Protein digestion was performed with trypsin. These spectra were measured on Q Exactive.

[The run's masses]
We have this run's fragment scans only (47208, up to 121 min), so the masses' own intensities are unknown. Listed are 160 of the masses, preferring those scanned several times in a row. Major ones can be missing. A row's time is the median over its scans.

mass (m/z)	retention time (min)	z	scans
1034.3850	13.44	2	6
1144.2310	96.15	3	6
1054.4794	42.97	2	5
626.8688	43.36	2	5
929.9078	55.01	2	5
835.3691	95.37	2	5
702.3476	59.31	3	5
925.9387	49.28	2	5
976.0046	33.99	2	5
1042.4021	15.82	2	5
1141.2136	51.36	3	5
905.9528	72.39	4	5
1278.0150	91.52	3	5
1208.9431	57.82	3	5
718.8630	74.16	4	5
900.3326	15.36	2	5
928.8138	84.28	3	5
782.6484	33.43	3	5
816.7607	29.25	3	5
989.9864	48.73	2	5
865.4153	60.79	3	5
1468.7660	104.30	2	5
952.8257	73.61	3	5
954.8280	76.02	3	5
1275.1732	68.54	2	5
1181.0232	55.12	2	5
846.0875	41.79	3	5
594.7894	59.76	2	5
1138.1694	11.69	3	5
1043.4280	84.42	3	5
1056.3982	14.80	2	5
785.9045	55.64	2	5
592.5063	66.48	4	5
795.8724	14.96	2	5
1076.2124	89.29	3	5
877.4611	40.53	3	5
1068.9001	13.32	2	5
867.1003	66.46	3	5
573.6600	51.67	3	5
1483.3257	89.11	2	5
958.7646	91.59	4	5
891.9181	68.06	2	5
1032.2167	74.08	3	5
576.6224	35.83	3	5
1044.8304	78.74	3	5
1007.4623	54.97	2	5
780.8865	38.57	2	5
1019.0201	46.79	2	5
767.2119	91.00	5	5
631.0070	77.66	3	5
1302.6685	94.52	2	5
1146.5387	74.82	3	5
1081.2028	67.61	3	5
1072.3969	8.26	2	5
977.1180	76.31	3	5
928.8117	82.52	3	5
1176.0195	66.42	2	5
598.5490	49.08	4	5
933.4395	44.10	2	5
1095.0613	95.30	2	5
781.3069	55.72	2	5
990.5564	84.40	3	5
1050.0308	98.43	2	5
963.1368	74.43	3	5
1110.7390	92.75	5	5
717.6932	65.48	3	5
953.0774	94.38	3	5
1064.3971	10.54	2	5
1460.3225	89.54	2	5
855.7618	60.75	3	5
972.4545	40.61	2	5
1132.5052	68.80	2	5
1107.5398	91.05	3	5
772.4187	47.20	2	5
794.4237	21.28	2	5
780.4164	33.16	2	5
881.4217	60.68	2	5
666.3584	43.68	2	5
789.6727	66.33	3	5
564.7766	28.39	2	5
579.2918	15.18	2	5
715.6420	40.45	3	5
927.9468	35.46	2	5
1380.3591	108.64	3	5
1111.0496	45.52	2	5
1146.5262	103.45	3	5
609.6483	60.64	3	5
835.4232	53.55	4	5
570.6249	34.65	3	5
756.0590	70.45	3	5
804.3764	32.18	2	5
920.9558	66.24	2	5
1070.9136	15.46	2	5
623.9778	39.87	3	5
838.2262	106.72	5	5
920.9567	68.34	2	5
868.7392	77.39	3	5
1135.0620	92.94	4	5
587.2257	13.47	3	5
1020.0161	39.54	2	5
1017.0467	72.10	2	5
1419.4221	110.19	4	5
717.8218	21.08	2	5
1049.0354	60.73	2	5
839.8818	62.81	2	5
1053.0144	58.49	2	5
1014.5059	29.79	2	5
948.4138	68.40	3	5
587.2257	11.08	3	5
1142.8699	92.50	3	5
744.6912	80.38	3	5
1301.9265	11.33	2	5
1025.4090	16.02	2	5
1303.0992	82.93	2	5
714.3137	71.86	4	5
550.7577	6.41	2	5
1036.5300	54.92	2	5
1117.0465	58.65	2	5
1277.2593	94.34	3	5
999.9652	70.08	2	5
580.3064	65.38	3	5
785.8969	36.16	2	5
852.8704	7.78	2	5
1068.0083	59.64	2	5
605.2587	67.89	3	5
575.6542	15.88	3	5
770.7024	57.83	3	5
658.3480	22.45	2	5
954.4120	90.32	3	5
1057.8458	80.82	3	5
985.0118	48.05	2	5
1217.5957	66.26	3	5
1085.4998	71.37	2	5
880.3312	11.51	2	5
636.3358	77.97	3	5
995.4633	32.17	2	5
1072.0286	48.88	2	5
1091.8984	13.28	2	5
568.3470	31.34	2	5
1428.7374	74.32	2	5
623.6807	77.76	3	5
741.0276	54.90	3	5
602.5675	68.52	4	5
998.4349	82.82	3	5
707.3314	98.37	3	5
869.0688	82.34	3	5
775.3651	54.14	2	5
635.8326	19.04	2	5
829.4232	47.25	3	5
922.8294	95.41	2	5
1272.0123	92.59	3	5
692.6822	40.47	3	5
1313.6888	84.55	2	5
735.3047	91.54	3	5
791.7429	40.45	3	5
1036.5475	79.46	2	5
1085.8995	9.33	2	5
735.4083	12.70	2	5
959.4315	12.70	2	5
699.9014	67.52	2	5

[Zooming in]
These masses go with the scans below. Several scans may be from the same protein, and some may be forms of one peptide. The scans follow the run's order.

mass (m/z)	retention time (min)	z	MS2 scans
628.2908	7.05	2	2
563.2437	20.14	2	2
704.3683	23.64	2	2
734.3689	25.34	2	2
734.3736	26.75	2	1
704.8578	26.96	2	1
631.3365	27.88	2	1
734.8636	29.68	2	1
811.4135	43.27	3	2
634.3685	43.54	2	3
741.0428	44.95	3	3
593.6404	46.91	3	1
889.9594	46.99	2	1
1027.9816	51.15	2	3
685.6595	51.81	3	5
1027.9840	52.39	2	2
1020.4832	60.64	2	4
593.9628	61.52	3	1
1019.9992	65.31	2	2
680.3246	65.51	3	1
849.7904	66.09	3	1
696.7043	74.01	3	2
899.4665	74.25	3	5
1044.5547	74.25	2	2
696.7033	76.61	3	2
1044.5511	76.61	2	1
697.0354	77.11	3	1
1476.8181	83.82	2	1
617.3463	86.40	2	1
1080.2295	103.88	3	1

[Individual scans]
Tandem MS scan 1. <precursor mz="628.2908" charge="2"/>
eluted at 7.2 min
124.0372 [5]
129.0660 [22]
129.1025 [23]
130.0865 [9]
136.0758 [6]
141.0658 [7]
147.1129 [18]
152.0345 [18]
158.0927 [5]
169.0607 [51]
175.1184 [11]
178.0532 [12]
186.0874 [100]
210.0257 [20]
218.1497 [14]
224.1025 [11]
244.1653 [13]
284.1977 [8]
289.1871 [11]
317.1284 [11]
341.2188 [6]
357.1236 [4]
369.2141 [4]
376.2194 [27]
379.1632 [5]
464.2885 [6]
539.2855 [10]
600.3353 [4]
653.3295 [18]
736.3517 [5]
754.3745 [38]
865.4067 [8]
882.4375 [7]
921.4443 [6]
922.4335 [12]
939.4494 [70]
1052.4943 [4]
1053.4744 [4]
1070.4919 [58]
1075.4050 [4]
Rank 1: GQMGQ(+0.98)VN(+0.98)YSAAK (about even)
Ions assigned: y1 = 147.1129; y2 = 218.1497; y3 = 289.1871; y4 = 376.2194; y5 = 539.2855; y9 = 939.4494; y10 = 1070.4919; b2 = 186.0874; b3 = 317.1284; y1-18 = 129.1025; y1-17 = 130.0865; y7-17 = 736.3517; y9-18 = 921.4443; b2-17 = 169.0607; b4-17 = 357.1236; a2 = 158.0927; Imm-Y = 136.0758

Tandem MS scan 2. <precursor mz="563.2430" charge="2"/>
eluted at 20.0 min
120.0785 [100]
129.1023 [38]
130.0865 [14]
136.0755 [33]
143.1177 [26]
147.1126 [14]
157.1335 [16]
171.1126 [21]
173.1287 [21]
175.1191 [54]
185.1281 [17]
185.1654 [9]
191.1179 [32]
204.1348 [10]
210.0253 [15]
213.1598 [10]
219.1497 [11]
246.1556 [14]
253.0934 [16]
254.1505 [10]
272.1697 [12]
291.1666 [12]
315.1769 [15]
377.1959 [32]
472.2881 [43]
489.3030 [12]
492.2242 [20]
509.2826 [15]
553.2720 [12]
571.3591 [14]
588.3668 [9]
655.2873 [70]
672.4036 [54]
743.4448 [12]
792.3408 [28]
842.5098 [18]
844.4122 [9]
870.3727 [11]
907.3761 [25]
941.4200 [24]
Rank 1: AFDHYDMAR (almost certain)
Ions assigned: y1 = 175.1191; y2 = 246.1556; y3 = 377.1959; y4 = 492.2242; y5 = 655.2873; y6 = 792.3408; y7 = 907.3761; a2 = 191.1179; int(DH) = 253.0934; Imm-F = 120.0785; Imm-Y = 136.0755

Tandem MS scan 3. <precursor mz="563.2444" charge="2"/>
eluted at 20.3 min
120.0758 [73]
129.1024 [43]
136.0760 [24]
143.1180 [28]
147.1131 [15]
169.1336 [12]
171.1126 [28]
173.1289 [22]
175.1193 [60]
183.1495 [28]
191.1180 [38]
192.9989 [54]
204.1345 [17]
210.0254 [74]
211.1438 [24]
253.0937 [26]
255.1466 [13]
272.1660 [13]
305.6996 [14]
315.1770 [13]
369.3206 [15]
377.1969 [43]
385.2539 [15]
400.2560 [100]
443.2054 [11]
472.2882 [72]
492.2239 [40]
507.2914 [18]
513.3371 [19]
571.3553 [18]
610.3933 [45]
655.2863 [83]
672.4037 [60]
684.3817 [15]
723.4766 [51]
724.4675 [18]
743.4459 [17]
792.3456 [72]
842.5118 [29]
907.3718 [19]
Same precursor as scan 2 and at about the same time. Recurring here: scan 2's y1, y3, y4, y5, y6 and y7.
Rank 1: AFDHYDMAR (almost certain)
Ions assigned: y1 = 175.1193; y3 = 377.1969; y4 = 492.2239; y5 = 655.2863; y6 = 792.3456; y7 = 907.3718; a2 = 191.1180; Imm-Y = 136.0760

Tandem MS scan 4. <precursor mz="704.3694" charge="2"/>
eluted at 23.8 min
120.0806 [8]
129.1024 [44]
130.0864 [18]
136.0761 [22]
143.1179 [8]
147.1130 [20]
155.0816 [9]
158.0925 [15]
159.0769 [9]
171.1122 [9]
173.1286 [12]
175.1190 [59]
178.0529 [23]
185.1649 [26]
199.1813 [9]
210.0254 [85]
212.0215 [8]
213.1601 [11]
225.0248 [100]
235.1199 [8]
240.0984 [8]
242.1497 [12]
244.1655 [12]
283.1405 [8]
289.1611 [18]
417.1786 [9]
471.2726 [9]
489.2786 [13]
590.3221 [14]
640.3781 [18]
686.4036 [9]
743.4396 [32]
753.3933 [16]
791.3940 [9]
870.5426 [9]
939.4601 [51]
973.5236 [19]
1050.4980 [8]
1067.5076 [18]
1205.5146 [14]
Rank 1: VLQQGEYTTVGGR (almost certain)
Ions assigned: y1 = 175.1190; y3 = 289.1611; y5 = 489.2786; y6 = 590.3221; y7 = 753.3933; y9 = 939.4601; y10 = 1067.5076; b2 = 213.1601; y1-17 = 158.0925; y5-18 = 471.2726; y10-17 = 1050.4980; a2 = 185.1649; Imm-Y = 136.0761

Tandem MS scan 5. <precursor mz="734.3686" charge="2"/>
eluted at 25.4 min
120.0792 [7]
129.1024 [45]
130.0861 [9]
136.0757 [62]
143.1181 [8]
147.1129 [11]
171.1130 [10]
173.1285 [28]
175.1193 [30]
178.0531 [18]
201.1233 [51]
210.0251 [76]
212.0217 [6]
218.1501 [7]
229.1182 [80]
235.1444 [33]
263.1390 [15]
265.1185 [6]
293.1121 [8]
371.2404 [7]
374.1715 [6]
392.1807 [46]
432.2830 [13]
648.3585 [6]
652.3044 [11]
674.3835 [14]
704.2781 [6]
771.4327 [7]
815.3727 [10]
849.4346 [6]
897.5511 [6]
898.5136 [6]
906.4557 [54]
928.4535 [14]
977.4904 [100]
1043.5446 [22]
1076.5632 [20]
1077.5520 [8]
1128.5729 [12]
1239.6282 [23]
Rank 1: VEYVAGNSTDTLAK (almost certain)
Ions assigned: y1 = 147.1129; y2 = 218.1501; y4 = 432.2830; y6 = 648.3585; y8 = 849.4346; y9 = 906.4557; y10 = 977.4904; y11 = 1076.5632; y12 = 1239.6282; b2 = 229.1182; b3 = 392.1807; y1-18 = 129.1024; y1-17 = 130.0861; b3-18 = 374.1715; a2 = 201.1233; int(VA-28) = 143.1181; int(VA) = 171.1130; int(YV-28) = 235.1444; int(YV) = 263.1390; int(EY-28) = 265.1185; int(EY) = 293.1121; Imm-Y = 136.0757

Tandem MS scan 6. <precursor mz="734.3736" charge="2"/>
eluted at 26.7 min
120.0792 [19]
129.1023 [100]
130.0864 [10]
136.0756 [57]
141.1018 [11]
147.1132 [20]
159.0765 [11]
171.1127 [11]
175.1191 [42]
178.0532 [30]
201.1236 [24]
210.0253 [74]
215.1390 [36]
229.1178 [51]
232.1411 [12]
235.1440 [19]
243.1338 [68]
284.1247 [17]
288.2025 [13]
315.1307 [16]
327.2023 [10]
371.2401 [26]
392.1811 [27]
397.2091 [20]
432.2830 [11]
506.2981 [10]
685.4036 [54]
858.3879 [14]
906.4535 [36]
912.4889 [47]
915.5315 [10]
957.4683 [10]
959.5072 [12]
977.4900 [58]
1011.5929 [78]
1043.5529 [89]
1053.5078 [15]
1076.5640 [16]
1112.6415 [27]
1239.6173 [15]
The same precursor as scan 5. Recurring here: scan 5's b2, b3, y1, y4, y9, y10, y11 and y12.
Rank 1: VEYVAGNSTDTLAK (highly likely)
Ions assigned: y1 = 147.1132; y4 = 432.2830; y9 = 906.4535; y10 = 977.4900; y11 = 1076.5640; y12 = 1239.6173; b2 = 229.1178; b3 = 392.1811; y1-18 = 129.1023; y1-17 = 130.0864; a2 = 201.1236; Imm-Y = 136.0756

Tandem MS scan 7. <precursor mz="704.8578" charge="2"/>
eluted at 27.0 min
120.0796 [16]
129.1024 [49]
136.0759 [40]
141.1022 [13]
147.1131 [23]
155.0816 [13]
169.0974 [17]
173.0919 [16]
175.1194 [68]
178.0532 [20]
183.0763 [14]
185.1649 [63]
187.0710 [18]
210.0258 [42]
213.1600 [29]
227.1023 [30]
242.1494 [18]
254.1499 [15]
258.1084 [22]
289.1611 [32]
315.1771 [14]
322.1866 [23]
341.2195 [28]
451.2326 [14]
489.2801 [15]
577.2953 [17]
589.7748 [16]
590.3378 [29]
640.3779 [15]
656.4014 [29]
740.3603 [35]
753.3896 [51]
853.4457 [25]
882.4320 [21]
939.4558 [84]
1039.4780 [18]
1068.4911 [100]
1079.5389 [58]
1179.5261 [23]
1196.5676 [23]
Relative to scan 4, this peptide measures about 0.98 Da heavier. The peaks in common include that scan's b2, y1, y3, y5, y7 and y9. Moved by the same mass: scan 4's y10 to 1068.4911.
Rank 1: VLQQ(+0.98)GEYTTVGGR (almost certain)
Ions assigned: y1 = 175.1194; y3 = 289.1611; y5 = 489.2801; y7 = 753.3896; y8 = 882.4320; y9 = 939.4558; y10 = 1068.4911; y11 = 1196.5676; b2 = 213.1600; b3 = 341.2195; y11-17 = 1179.5261; y11-18^2+ = 589.7748; a2 = 185.1649; int(Q(+0.98)G) = 187.0710; int(LQ) = 242.1494; int(QQ(+0.98)) = 258.1084; Imm-Y = 136.0759

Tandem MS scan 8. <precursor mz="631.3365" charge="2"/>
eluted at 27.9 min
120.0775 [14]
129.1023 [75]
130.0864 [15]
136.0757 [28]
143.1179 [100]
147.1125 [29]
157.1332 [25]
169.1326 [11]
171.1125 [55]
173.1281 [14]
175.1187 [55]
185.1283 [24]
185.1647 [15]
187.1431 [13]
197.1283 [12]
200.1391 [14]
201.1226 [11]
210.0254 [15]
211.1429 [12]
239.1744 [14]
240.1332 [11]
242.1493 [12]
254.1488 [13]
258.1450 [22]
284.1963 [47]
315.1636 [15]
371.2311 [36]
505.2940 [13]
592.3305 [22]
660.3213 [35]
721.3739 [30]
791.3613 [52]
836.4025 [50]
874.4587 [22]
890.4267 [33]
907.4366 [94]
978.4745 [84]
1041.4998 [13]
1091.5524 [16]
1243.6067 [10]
Rank 1: GILAADESSGTIK (almost certain)
Ions assigned: y1 = 147.1125; y5 = 505.2940; y6 = 592.3305; y7 = 721.3739; y8 = 836.4025; y9 = 907.4366; y10 = 978.4745; y11 = 1091.5524; b2 = 171.1125; b3 = 284.1963; y1-18 = 129.1023; y1-17 = 130.0864; a2 = 143.1179; int(LA-28) = 157.1332; int(LA) = 185.1283

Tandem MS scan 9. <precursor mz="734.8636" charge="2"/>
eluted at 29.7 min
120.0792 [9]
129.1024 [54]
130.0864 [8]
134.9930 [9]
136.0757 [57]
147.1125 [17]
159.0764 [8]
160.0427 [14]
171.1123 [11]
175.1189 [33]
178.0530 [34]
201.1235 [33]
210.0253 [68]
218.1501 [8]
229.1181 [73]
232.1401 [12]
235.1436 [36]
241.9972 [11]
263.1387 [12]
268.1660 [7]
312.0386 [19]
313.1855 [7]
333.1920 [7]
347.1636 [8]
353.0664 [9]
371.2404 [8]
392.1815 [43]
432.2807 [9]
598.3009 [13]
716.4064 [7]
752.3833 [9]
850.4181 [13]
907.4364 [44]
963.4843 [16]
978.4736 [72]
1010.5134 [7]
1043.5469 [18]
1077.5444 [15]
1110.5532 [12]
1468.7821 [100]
Against scan 6, the neutral mass is about 0.98 Da heavier. Recurring here: scan 6's b2, b3, y1 and y4. Shifted by that mass: scan 6's y9 to 907.4364, y10 to 978.4736, y11 to 1077.5444.
Rank 1: VEYVAGN(+0.98)STDTLAK (highly likely)
Ions assigned: y1 = 147.1125; y2 = 218.1501; y4 = 432.2807; y8 = 850.4181; y9 = 907.4364; y10 = 978.4736; y11 = 1077.5444; b2 = 229.1181; b3 = 392.1815; y1-18 = 129.1024; y1-17 = 130.0864; a2 = 201.1235; int(VA) = 171.1123; int(YV-28) = 235.1436; int(YV) = 263.1387; Imm-Y = 136.0757

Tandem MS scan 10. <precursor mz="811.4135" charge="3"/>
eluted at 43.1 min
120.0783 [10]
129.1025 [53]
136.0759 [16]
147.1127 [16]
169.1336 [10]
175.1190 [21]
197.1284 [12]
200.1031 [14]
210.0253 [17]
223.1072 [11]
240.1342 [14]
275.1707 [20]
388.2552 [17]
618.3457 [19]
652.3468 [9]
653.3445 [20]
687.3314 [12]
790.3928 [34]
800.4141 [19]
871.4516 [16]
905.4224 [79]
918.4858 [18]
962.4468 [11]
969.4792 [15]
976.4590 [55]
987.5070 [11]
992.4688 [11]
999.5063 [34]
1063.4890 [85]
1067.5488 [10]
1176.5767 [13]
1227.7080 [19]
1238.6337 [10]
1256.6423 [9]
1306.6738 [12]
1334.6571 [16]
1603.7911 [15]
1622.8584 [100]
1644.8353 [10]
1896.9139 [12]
Rank 1: not identified

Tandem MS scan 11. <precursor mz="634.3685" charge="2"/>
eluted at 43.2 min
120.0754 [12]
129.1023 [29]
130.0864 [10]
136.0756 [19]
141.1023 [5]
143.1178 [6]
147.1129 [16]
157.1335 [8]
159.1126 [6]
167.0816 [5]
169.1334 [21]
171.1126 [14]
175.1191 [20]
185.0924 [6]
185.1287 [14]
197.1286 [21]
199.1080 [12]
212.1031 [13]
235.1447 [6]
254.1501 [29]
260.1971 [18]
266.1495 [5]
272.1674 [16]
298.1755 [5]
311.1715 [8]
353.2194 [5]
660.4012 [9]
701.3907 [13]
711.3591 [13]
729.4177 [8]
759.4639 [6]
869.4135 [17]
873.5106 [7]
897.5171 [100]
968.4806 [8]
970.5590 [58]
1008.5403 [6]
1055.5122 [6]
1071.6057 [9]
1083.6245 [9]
Rank 1: VPTPNVSVVDLK (almost certain)
Ions assigned: y1 = 147.1129; y2 = 260.1971; y7 = 759.4639; y8 = 873.5106; y9 = 970.5590; y10 = 1071.6057; b2 = 197.1286; b3 = 298.1755; b10 = 1008.5403; y1-18 = 129.1023; y1-17 = 130.0864; a2 = 169.1334; int(PNV) = 311.1715

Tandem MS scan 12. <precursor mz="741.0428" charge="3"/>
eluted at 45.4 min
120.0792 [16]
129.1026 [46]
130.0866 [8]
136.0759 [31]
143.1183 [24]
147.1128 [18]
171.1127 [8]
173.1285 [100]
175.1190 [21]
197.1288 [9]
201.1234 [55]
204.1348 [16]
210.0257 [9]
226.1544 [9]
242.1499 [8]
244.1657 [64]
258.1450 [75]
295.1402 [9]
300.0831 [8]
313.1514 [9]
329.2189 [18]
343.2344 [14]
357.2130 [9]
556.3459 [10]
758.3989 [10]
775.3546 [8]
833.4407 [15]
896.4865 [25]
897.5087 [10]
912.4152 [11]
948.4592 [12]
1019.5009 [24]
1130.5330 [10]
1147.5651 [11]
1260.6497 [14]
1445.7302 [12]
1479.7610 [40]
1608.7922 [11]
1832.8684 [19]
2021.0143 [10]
Rank 1: LSGGQQ(+0.98)KLIQ(+0.98)FASMLM(+15.99)PEPK (less likely) / LSGGQ(+0.98)QKLIQ(+0.98)FASMLM(+15.99)PEPK (less likely) / LSGGQ(+0.98)Q(+0.98)KLIQFASM(+15.99)LMPEPK (less likely) / LSGGQ(+0.98)Q(+0.98)KLIQFASMLM(+15.99)PEPK (less likely)
Ions assigned, assuming the first: y1 = 147.1128; y2 = 244.1657; y8 = 948.4592; y18 = 2021.0143; b2 = 201.1234; b3 = 258.1450; y1-18 = 129.1026; y1-17 = 130.0866; y2-18 = 226.1544; a2 = 173.1285; Imm-F = 120.0792

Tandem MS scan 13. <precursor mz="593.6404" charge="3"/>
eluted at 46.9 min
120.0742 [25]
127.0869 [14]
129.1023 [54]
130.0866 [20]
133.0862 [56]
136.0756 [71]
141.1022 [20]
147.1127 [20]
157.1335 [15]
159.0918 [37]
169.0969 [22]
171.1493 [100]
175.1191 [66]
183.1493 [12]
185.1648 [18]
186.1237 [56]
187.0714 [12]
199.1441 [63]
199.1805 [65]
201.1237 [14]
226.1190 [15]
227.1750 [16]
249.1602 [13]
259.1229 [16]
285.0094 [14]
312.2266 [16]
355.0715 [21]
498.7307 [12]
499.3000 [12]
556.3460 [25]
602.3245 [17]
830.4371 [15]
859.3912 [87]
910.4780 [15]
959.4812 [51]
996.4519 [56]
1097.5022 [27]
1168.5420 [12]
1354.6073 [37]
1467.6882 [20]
Rank 1: VVLLGEATHGTSEFYR (almost certain)
Ions assigned: y1 = 175.1191; y7 = 859.3912; y8 = 996.4519; y8^2+ = 498.7307; y9 = 1097.5022; y10 = 1168.5420; y12 = 1354.6073; y13 = 1467.6882; b2 = 199.1441; b3 = 312.2266; a2 = 171.1493; int(GE) = 187.0714; int(LL-28) = 199.1805; int(LL) = 227.1750; Imm-Y = 136.0756

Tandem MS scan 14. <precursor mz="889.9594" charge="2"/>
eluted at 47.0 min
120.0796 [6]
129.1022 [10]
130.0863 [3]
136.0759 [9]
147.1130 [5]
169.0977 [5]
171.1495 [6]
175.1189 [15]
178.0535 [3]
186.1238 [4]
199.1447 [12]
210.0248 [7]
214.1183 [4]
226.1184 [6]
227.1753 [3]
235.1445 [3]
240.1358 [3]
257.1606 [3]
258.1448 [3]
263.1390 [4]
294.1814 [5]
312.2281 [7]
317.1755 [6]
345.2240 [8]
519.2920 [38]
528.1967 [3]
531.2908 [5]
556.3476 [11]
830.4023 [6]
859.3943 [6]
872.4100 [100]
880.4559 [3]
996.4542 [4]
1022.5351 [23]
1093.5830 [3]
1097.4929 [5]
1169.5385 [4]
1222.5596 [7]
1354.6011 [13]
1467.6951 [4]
Same neutral mass as scan 13, at another charge and at about the same time. Recurring here: scan 13's b2, b3, y1, y7, y8, y9, y12 and y13.
Rank 1: VVLLGEATHGTSEFYR (highly likely)
Ions assigned: y1 = 175.1189; y7 = 859.3943; y8 = 996.4542; y9 = 1097.4929; y12 = 1354.6011; y13 = 1467.6951; b2 = 199.1447; b3 = 312.2281; a2 = 171.1495; Imm-F = 120.0796; Imm-Y = 136.0759

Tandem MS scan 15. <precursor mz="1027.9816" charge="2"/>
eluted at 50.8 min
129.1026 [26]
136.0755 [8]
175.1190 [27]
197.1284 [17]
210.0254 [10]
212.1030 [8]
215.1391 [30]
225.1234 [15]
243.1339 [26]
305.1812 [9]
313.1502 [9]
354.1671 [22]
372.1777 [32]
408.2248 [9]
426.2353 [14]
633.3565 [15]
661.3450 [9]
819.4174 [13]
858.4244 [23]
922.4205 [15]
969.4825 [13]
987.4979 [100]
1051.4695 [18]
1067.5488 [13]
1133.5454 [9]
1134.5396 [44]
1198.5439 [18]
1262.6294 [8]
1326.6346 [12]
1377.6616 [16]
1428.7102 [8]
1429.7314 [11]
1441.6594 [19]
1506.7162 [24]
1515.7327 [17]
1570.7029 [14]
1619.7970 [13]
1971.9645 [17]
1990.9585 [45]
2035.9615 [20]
Rank 1: EIELEDKFENM(+15.99)GAQMVR (almost certain)
Ions assigned: y1 = 175.1190; y6 = 661.3450; y8 = 922.4205; y9 = 1051.4695; y10 = 1198.5439; y11 = 1326.6346; y12 = 1441.6594; y13 = 1570.7029; b2 = 243.1339; b3 = 372.1777; b9 = 1133.5454; y8-64 = 858.4244; y10-64 = 1134.5396; y11-64 = 1262.6294; y12-64 = 1377.6616; y14-64 = 1619.7970; b2-18 = 225.1234; b3-18 = 354.1671; a2 = 215.1391
Apparently also in the isolation window: LPNTLSGGGGNVPAADNTLGTK/2 at m/z 1027.53, with y3 = 305.1812; b4 = 426.2353; y6 = 633.3565; y8 = 819.4174; b12 = 1067.5488; y16 = 1428.7102

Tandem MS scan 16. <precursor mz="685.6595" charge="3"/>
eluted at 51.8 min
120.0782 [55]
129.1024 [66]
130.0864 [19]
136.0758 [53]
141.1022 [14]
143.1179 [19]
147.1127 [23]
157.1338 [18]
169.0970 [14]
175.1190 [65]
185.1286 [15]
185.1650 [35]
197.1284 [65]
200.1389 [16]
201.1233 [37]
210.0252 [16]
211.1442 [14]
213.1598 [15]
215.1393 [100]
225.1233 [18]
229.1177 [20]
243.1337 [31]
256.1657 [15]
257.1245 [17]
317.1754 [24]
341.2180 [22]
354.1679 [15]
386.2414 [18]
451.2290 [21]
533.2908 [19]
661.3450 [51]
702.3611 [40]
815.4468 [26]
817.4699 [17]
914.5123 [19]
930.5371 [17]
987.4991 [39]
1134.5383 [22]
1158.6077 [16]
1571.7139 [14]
Same neutral mass as scan 15, in a different charge state. Recurring here: scan 15's b2, y1 and y6.
Rank 1: EIELEDKFENM(+15.99)GAQMVR (highly likely)
Ions assigned: y1 = 175.1190; y4 = 533.2908; y6 = 661.3450; b2 = 243.1337; y10-64 = 1134.5383; b2-18 = 225.1233; b3-18 = 354.1679; a2 = 215.1393; int(GAQ) = 257.1245; Imm-F = 120.0782

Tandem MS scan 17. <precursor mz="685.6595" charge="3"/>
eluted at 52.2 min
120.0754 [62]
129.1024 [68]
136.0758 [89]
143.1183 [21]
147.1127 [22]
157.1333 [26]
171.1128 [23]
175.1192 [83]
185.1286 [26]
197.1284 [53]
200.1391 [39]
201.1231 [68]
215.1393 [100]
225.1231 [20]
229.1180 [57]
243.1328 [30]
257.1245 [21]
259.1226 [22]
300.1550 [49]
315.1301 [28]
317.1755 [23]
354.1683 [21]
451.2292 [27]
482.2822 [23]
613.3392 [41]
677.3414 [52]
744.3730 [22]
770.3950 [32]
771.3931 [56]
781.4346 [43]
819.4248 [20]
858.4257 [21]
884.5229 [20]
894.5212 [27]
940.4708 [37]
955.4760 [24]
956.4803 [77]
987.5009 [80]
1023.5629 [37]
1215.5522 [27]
Rank 1: EIELEDKFENMGAQM(+15.99)VR (about even)
Ions assigned: y1 = 175.1192; y6 = 677.3414; b2 = 243.1328; y6-64 = 613.3392; y8-64 = 858.4257; b2-18 = 225.1231; b3-18 = 354.1683; a2 = 215.1393

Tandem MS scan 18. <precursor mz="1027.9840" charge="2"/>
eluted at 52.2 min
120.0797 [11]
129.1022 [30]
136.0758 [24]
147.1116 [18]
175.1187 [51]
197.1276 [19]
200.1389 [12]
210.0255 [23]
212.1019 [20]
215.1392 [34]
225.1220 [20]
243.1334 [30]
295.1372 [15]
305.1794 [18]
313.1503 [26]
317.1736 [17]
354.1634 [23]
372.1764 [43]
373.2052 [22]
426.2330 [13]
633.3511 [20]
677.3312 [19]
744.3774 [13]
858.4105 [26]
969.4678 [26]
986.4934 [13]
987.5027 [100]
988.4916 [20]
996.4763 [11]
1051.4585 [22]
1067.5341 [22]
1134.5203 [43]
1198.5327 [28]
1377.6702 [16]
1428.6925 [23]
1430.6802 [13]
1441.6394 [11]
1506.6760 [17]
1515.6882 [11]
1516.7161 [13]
The same precursor as scan 15. A modification may sit on another residue here, which would move the fragments between the two sites. Recurring here: that scan's b2, b3, y1, y9 and y10.
Rank 1: EIELEDKFENMGAQM(+15.99)VR (highly likely) / EIELEDKFENM(+15.99)GAQMVR (less likely)
Ions assigned, assuming the first: y1 = 175.1187; y9 = 1051.4585; y10 = 1198.5327; b2 = 243.1334; b3 = 372.1764; b13 = 1506.6760; y7-64 = 744.3774; b2-18 = 225.1220; b3-18 = 354.1634; a2 = 215.1392; Imm-F = 120.0797
Apparently also in the isolation window: LPNTLSGGGGNVPAADNTLGTK/2 at m/z 1027.53, with y1 = 147.1116; y3 = 305.1794; b4 = 426.2330; y6 = 633.3511; y10 = 987.5027

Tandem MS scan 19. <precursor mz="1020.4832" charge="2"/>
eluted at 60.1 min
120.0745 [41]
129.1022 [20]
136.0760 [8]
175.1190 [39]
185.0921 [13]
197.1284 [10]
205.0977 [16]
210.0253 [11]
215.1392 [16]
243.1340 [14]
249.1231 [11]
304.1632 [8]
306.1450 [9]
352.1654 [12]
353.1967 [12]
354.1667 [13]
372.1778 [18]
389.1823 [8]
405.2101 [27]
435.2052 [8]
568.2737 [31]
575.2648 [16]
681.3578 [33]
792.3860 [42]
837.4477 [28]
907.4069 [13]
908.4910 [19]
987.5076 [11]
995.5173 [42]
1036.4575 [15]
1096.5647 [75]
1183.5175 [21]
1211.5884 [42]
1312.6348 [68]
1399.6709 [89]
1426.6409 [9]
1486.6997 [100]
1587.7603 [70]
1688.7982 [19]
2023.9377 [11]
Against scan 15, the neutral mass is about 15.00 Da lighter. Recurring here: scan 15's b2, b3 and y1. Moved by the same mass: that scan's y8 to 907.4069, y9 to 1036.4575, y12 to 1426.6409.
Rank 1: EIELEDKFEN(+0.98)MGAQMVR (almost certain)
Ions assigned: y1 = 175.1190; y7 = 792.3860; y8 = 907.4069; y9 = 1036.4575; y10 = 1183.5175; y12 = 1426.6409; b2 = 243.1340; b3 = 372.1778; b3-18 = 354.1667; a2 = 215.1392

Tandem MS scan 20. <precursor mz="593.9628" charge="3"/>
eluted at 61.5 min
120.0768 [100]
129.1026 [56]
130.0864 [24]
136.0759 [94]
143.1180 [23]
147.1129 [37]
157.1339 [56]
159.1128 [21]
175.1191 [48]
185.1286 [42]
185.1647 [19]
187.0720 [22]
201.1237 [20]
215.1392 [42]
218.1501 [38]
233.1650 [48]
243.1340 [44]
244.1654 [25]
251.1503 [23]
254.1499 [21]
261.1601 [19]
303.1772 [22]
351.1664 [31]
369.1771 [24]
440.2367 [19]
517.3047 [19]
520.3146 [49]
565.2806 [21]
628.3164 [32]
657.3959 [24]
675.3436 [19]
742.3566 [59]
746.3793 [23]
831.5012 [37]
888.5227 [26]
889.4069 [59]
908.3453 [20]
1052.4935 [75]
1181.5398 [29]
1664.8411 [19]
Rank 1: EGLSVLEYFNSTHGAR (almost certain)
Ions assigned: y1 = 175.1191; y3 = 303.1772; y4 = 440.2367; y6 = 628.3164; y7 = 742.3566; y9 = 1052.4935; y10 = 1181.5398; b2 = 187.0720; b4-18 = 369.1771; Imm-Y = 136.0759

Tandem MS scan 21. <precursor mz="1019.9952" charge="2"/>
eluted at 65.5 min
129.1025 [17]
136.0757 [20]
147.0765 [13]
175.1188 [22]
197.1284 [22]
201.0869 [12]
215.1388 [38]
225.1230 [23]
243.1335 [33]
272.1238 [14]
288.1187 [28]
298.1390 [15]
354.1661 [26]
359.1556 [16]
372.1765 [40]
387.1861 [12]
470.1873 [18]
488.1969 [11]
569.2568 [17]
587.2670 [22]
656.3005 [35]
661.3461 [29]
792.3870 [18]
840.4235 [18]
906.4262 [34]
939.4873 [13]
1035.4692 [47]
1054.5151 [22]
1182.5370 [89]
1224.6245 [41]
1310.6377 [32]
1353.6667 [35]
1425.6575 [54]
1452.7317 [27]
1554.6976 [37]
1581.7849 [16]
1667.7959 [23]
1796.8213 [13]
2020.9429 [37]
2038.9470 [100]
Relative to scan 19, this peptide measures about 0.98 Da lighter. Shared peaks include scan 19's b2, b3, y1 and y7. Moved by the same mass: scan 19's y8 to 906.4262, y9 to 1035.4692, y10 to 1182.5370, y12 to 1425.6575.
Rank 1: EIELEDKFENMGAQMVR (highly likely)
Ions assigned: y1 = 175.1188; y6 = 661.3461; y7 = 792.3870; y8 = 906.4262; y9 = 1035.4692; y10 = 1182.5370; y11 = 1310.6377; y12 = 1425.6575; y13 = 1554.6976; y14 = 1667.7959; y15 = 1796.8213; b2 = 243.1335; b3 = 372.1765; b2-18 = 225.1230; b3-18 = 354.1661; a2 = 215.1388; prec = 2038.9470

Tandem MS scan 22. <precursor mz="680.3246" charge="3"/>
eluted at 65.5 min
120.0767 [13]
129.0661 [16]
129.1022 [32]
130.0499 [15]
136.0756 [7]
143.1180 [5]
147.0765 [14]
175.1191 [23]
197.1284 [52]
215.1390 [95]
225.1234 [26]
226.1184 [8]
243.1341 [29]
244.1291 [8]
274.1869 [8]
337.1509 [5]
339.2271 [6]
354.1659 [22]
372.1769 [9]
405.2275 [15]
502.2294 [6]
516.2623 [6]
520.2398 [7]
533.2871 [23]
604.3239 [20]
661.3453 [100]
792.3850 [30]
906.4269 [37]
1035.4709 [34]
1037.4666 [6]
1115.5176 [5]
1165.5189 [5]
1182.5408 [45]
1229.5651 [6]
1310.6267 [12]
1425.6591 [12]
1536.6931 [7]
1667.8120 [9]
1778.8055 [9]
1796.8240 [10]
Same neutral mass as scan 21, at another charge and at about the same time. Shared peaks include scan 21's y6, y7, y8, y9, y10, y11, y12 and y15.
Rank 1: EIELEDKFENMGAQMVR (almost certain)
Ions assigned: y1 = 175.1191; y2 = 274.1869; y3 = 405.2275; y4 = 533.2871; y5 = 604.3239; y6 = 661.3453; y7 = 792.3850; y8 = 906.4269; y9 = 1035.4709; y10 = 1182.5408; y11 = 1310.6267; y12 = 1425.6591; y15 = 1796.8240; b2 = 243.1341; b3 = 372.1769; y4-17 = 516.2623; y10-17 = 1165.5189; y13-18 = 1536.6931; y15-18 = 1778.8055; b2-18 = 225.1234; b3-18 = 354.1659; b9-18 = 1115.5176; b10-18 = 1229.5651; a2 = 215.1390; int(GA) = 129.0661; int(DK) = 244.1291; int(EDKF) = 520.2398

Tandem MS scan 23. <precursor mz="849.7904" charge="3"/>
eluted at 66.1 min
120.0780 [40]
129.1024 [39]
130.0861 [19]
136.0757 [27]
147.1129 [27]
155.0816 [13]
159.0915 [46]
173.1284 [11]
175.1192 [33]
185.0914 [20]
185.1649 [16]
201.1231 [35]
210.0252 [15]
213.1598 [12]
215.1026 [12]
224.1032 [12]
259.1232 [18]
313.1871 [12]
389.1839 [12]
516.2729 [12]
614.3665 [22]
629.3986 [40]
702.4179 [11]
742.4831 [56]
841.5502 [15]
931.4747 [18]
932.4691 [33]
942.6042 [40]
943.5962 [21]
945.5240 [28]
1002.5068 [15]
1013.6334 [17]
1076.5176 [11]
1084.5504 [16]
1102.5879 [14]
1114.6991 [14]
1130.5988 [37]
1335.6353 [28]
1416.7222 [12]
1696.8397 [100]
Rank 1: EVASKTSDLAGDGTTTATVLAQAIVK (highly likely)
Ions assigned: y1 = 147.1129; y6 = 629.3986; y7 = 742.4831; y8 = 841.5502; y9 = 942.6042; y10 = 1013.6334; b9 = 931.4747; b10 = 1002.5068; y1-18 = 129.1024; y1-17 = 130.0861; a2 = 201.1231; int(LAQ) = 313.1871

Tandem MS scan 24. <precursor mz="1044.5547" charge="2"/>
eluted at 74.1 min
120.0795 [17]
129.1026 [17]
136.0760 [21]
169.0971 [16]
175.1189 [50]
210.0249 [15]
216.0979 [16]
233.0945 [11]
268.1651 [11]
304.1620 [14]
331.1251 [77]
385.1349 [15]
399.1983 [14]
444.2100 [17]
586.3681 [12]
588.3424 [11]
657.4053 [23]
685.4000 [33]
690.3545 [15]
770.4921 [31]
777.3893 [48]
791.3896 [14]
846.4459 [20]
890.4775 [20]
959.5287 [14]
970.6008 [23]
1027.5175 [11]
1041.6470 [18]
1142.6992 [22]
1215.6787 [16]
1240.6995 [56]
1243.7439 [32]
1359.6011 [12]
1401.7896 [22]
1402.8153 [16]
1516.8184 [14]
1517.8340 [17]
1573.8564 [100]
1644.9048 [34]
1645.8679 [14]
Rank 1: TNDLAGDGTTTATVLAQAIVR (almost certain)
Ions assigned: y1 = 175.1189; y5 = 586.3681; y6 = 657.4053; y7 = 770.4921; y9 = 970.6008; y10 = 1041.6470; y11 = 1142.6992; y12 = 1243.7439; y14 = 1401.7896; y15 = 1516.8184; y16 = 1573.8564; y17 = 1644.9048; b2 = 216.0979; b3 = 331.1251; b4 = 444.2100; y15 isotope = 1517.8340

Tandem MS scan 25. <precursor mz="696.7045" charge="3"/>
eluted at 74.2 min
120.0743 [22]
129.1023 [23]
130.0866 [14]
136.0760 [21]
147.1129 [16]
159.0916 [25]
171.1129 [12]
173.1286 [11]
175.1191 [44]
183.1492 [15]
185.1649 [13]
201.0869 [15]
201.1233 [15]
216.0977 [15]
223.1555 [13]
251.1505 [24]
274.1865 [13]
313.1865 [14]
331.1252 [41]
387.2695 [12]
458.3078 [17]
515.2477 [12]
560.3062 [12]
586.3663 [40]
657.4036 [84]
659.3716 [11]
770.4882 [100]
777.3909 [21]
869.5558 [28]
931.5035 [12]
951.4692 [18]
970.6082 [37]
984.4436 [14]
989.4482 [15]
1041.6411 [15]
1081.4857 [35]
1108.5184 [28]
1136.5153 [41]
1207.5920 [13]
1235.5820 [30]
Same neutral mass as scan 24, in a different charge state and at about the same time. Recurring here: that scan's b2, b3, y1, y5, y6, y7, y9 and y10.
Rank 1: TNDLAGDGTTTATVLAQAIVR (almost certain)
Ions assigned: y1 = 175.1191; y2 = 274.1865; y3 = 387.2695; y4 = 458.3078; y5 = 586.3663; y6 = 657.4036; y7 = 770.4882; y8 = 869.5558; y9 = 970.6082; y10 = 1041.6411; b2 = 216.0977; b3 = 331.1252; b5 = 515.2477; int(TV-28) = 173.1286; int(TV) = 201.1233; int(LAQ) = 313.1865

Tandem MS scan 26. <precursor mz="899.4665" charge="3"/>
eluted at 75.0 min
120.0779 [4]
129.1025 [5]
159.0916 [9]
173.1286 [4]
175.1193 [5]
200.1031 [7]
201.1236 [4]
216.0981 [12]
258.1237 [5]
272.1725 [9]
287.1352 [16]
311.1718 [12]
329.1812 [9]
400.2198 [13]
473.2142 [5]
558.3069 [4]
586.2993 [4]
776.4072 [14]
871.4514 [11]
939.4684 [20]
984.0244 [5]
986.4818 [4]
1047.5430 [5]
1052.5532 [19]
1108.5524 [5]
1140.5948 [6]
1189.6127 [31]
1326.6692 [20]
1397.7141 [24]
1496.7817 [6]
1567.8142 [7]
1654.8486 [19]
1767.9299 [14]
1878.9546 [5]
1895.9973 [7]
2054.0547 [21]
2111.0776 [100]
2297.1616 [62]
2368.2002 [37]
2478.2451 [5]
Rank 1: ILAETGGATFTAYDQIDKAPEEKAR picked at isotope +1 (less likely)
Ions assigned: y1 = 175.1193; y18 = 2054.0547; y19 = 2111.0776; b18-18^2+ = 939.4684; int(TGG) = 216.0981; int(TGGA) = 287.1352; int(EKA-18) = 311.1718; int(EKA) = 329.1812; Imm-F = 120.0779

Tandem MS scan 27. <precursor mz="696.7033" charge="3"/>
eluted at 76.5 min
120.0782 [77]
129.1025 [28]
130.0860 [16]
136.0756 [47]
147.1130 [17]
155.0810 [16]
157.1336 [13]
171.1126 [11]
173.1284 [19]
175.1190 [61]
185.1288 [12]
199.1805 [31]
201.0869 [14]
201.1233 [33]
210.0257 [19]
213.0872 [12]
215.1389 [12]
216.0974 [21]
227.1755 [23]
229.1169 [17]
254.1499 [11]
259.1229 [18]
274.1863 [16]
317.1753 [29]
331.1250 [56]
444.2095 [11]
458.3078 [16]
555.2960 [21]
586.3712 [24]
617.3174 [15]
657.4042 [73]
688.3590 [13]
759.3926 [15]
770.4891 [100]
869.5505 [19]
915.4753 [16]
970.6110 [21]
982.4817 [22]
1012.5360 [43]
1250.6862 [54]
The same precursor as scan 25, but 2 min later. The peaks in common include scan 25's y1, y2, y4, y5, y6, y7, y8 and y9.
Rank 1: TNDLAGDGTTTATVLAQAIVR (almost certain)
Ions assigned: y1 = 175.1190; y2 = 274.1863; y4 = 458.3078; y5 = 586.3712; y6 = 657.4042; y7 = 770.4891; y8 = 869.5505; y9 = 970.6110; b2 = 216.0974; b3 = 331.1250; b4 = 444.2095

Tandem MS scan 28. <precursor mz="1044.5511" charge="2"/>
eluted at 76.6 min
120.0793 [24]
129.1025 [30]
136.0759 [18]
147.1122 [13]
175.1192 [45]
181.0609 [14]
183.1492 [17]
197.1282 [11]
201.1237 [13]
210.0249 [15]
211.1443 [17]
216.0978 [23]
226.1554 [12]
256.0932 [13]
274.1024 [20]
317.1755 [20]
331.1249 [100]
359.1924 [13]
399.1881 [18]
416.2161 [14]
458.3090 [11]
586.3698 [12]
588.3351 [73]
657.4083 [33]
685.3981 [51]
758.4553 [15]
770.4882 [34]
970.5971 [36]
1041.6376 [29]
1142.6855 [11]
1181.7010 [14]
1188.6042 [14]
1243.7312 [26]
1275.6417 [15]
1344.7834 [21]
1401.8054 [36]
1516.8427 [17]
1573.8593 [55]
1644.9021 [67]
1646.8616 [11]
The same neutral mass as scan 27, at another charge and at about the same time. Recurring here: scan 27's b2, b3, y1, y4, y5, y6, y7 and y9.
Rank 1: TNDLAGDGTTTATVLAQAIVR (almost certain)
Ions assigned: y1 = 175.1192; y4 = 458.3090; y5 = 586.3698; y6 = 657.4083; y7 = 770.4882; y9 = 970.5971; y10 = 1041.6376; y11 = 1142.6855; y12 = 1243.7312; y13 = 1344.7834; y14 = 1401.8054; y15 = 1516.8427; y16 = 1573.8593; y17 = 1644.9021; b2 = 216.0978; b3 = 331.1249; int(TV) = 201.1237; int(DGT-18) = 256.0932; int(DGT) = 274.1024

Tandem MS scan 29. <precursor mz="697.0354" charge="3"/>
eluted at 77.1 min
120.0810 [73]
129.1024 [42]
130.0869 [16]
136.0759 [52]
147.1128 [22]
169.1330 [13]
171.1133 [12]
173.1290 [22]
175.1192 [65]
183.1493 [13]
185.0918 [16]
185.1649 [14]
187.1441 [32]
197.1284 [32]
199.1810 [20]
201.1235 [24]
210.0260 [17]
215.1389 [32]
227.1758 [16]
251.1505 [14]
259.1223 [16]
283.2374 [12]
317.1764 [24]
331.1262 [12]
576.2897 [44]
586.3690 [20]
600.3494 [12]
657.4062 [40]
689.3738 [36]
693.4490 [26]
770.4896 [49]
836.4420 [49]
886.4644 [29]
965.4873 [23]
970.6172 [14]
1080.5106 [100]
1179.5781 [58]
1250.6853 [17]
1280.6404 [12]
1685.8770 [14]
Rank 1: TNDLAGDGTTTATVLAQAIVR picked at isotope +1 (more likely than not)
Ions assigned: y1 = 175.1192; y5 = 586.3690; y6 = 657.4062; y7 = 770.4896; b3 = 331.1262

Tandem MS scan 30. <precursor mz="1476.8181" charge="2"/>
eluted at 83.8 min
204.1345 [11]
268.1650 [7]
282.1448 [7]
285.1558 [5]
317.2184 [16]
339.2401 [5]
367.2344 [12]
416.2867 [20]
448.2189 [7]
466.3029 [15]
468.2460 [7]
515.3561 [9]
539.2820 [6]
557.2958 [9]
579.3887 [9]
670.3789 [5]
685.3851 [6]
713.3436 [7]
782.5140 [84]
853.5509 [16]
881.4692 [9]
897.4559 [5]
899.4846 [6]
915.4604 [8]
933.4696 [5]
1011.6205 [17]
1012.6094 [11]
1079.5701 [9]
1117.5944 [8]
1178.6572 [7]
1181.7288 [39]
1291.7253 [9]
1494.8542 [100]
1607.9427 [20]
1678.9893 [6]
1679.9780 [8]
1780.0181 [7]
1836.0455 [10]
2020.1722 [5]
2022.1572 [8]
Rank 1: KASEAELVASALPRLDALIGEGATTVEIK (about even)
Ions assigned: y11 = 1117.5944; b9 = 899.4846; b18 = 1836.0455; b9-18 = 881.4692

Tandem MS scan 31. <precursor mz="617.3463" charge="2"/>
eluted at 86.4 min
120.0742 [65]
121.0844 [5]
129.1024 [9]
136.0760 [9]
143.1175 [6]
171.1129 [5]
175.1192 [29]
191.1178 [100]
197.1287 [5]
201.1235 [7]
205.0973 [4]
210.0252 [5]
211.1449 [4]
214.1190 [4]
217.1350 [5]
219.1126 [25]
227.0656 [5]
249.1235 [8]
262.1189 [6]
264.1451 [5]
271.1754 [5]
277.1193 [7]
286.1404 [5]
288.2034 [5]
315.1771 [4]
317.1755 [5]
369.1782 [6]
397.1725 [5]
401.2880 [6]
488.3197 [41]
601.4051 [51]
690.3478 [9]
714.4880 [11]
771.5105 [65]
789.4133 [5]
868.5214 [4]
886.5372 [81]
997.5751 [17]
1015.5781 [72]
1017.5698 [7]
Rank 1: AFEDGLLSLLR (almost certain)
Ions assigned: y1 = 175.1192; y2 = 288.2034; y3 = 401.2880; y4 = 488.3197; y5 = 601.4051; y6 = 714.4880; y7 = 771.5105; y8 = 886.5372; y9 = 1015.5781; b2 = 219.1126; y2-17 = 271.1754; y8-18 = 868.5214; y9-18 = 997.5751; a2 = 191.1178; int(GL-28) = 143.1175; int(GL) = 171.1129; int(LS) = 201.1235; int(FE-28) = 249.1235; int(FE) = 277.1193; int(DGL) = 286.1404

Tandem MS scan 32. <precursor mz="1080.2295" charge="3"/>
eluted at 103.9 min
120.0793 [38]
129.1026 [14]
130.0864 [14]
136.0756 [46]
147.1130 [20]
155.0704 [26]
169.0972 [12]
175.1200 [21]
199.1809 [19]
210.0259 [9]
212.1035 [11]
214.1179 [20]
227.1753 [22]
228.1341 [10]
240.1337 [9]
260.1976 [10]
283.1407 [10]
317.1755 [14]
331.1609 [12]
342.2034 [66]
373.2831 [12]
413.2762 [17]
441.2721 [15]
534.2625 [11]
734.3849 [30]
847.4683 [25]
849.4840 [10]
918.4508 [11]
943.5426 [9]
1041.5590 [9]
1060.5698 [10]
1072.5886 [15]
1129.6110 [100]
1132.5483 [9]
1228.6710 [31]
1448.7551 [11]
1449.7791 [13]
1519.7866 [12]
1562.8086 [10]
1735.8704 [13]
Rank 1: ILDVPFTMADATTLTEAGYVGEDVENIILK (highly likely)
Ions assigned: y1 = 147.1130; y2 = 260.1976; y3 = 373.2831; y8 = 943.5426; y9 = 1072.5886; y10 = 1129.6110; y11 = 1228.6710; y13 = 1448.7551; y14 = 1519.7866; b2 = 227.1753; b3 = 342.2034; b4 = 441.2721; y1-18 = 129.1026; y1-17 = 130.0864; a2 = 199.1809; a4 = 413.2762; int(NI) = 228.1341; Imm-F = 120.0793; Imm-Y = 136.0756

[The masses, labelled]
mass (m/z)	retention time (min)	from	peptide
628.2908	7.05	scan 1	GQMGQ(+0.98)VN(+0.98)YSAAK (uncertain)
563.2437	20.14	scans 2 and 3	AFDHYDMAR
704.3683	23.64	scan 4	VLQQGEYTTVGGR
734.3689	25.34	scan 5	VEYVAGNSTDTLAK
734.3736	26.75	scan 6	VEYVAGNSTDTLAK
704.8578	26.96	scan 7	VLQQ(+0.98)GEYTTVGGR
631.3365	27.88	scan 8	GILAADESSGTIK
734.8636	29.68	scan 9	VEYVAGN(+0.98)STDTLAK
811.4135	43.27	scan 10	unlabelled
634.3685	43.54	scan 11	VPTPNVSVVDLK
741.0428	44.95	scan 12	LSGGQQ(+0.98)KLIQ(+0.98)FASMLM(+15.99)PEPK (only a guess)
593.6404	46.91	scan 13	VVLLGEATHGTSEFYR
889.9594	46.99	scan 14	VVLLGEATHGTSEFYR
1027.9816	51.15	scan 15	EIELEDKFENM(+15.99)GAQMVR
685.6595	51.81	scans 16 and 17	EIELEDKFENM(+15.99)GAQMVR
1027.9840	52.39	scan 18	EIELEDKFENMGAQM(+15.99)VR (site uncertain)
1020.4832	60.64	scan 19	EIELEDKFEN(+0.98)MGAQMVR
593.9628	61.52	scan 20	EGLSVLEYFNSTHGAR
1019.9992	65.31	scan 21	EIELEDKFENMGAQMVR
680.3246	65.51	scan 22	EIELEDKFENMGAQMVR
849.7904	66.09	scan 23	EVASKTSDLAGDGTTTATVLAQAIVK
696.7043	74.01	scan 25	TNDLAGDGTTTATVLAQAIVR
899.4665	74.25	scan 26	ILAETGGATFTAYDQIDKAPEEKAR picked at isotope +1 (only a guess)
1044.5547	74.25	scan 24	TNDLAGDGTTTATVLAQAIVR
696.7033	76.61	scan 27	TNDLAGDGTTTATVLAQAIVR
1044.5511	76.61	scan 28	TNDLAGDGTTTATVLAQAIVR
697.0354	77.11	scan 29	TNDLAGDGTTTATVLAQAIVR picked at isotope +1 (uncertain)
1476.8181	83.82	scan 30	KASEAELVASALPRLDALIGEGATTVEIK (uncertain)
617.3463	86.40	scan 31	AFEDGLLSLLR
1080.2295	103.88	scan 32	ILDVPFTMADATTLTEAGYVGEDVENIILK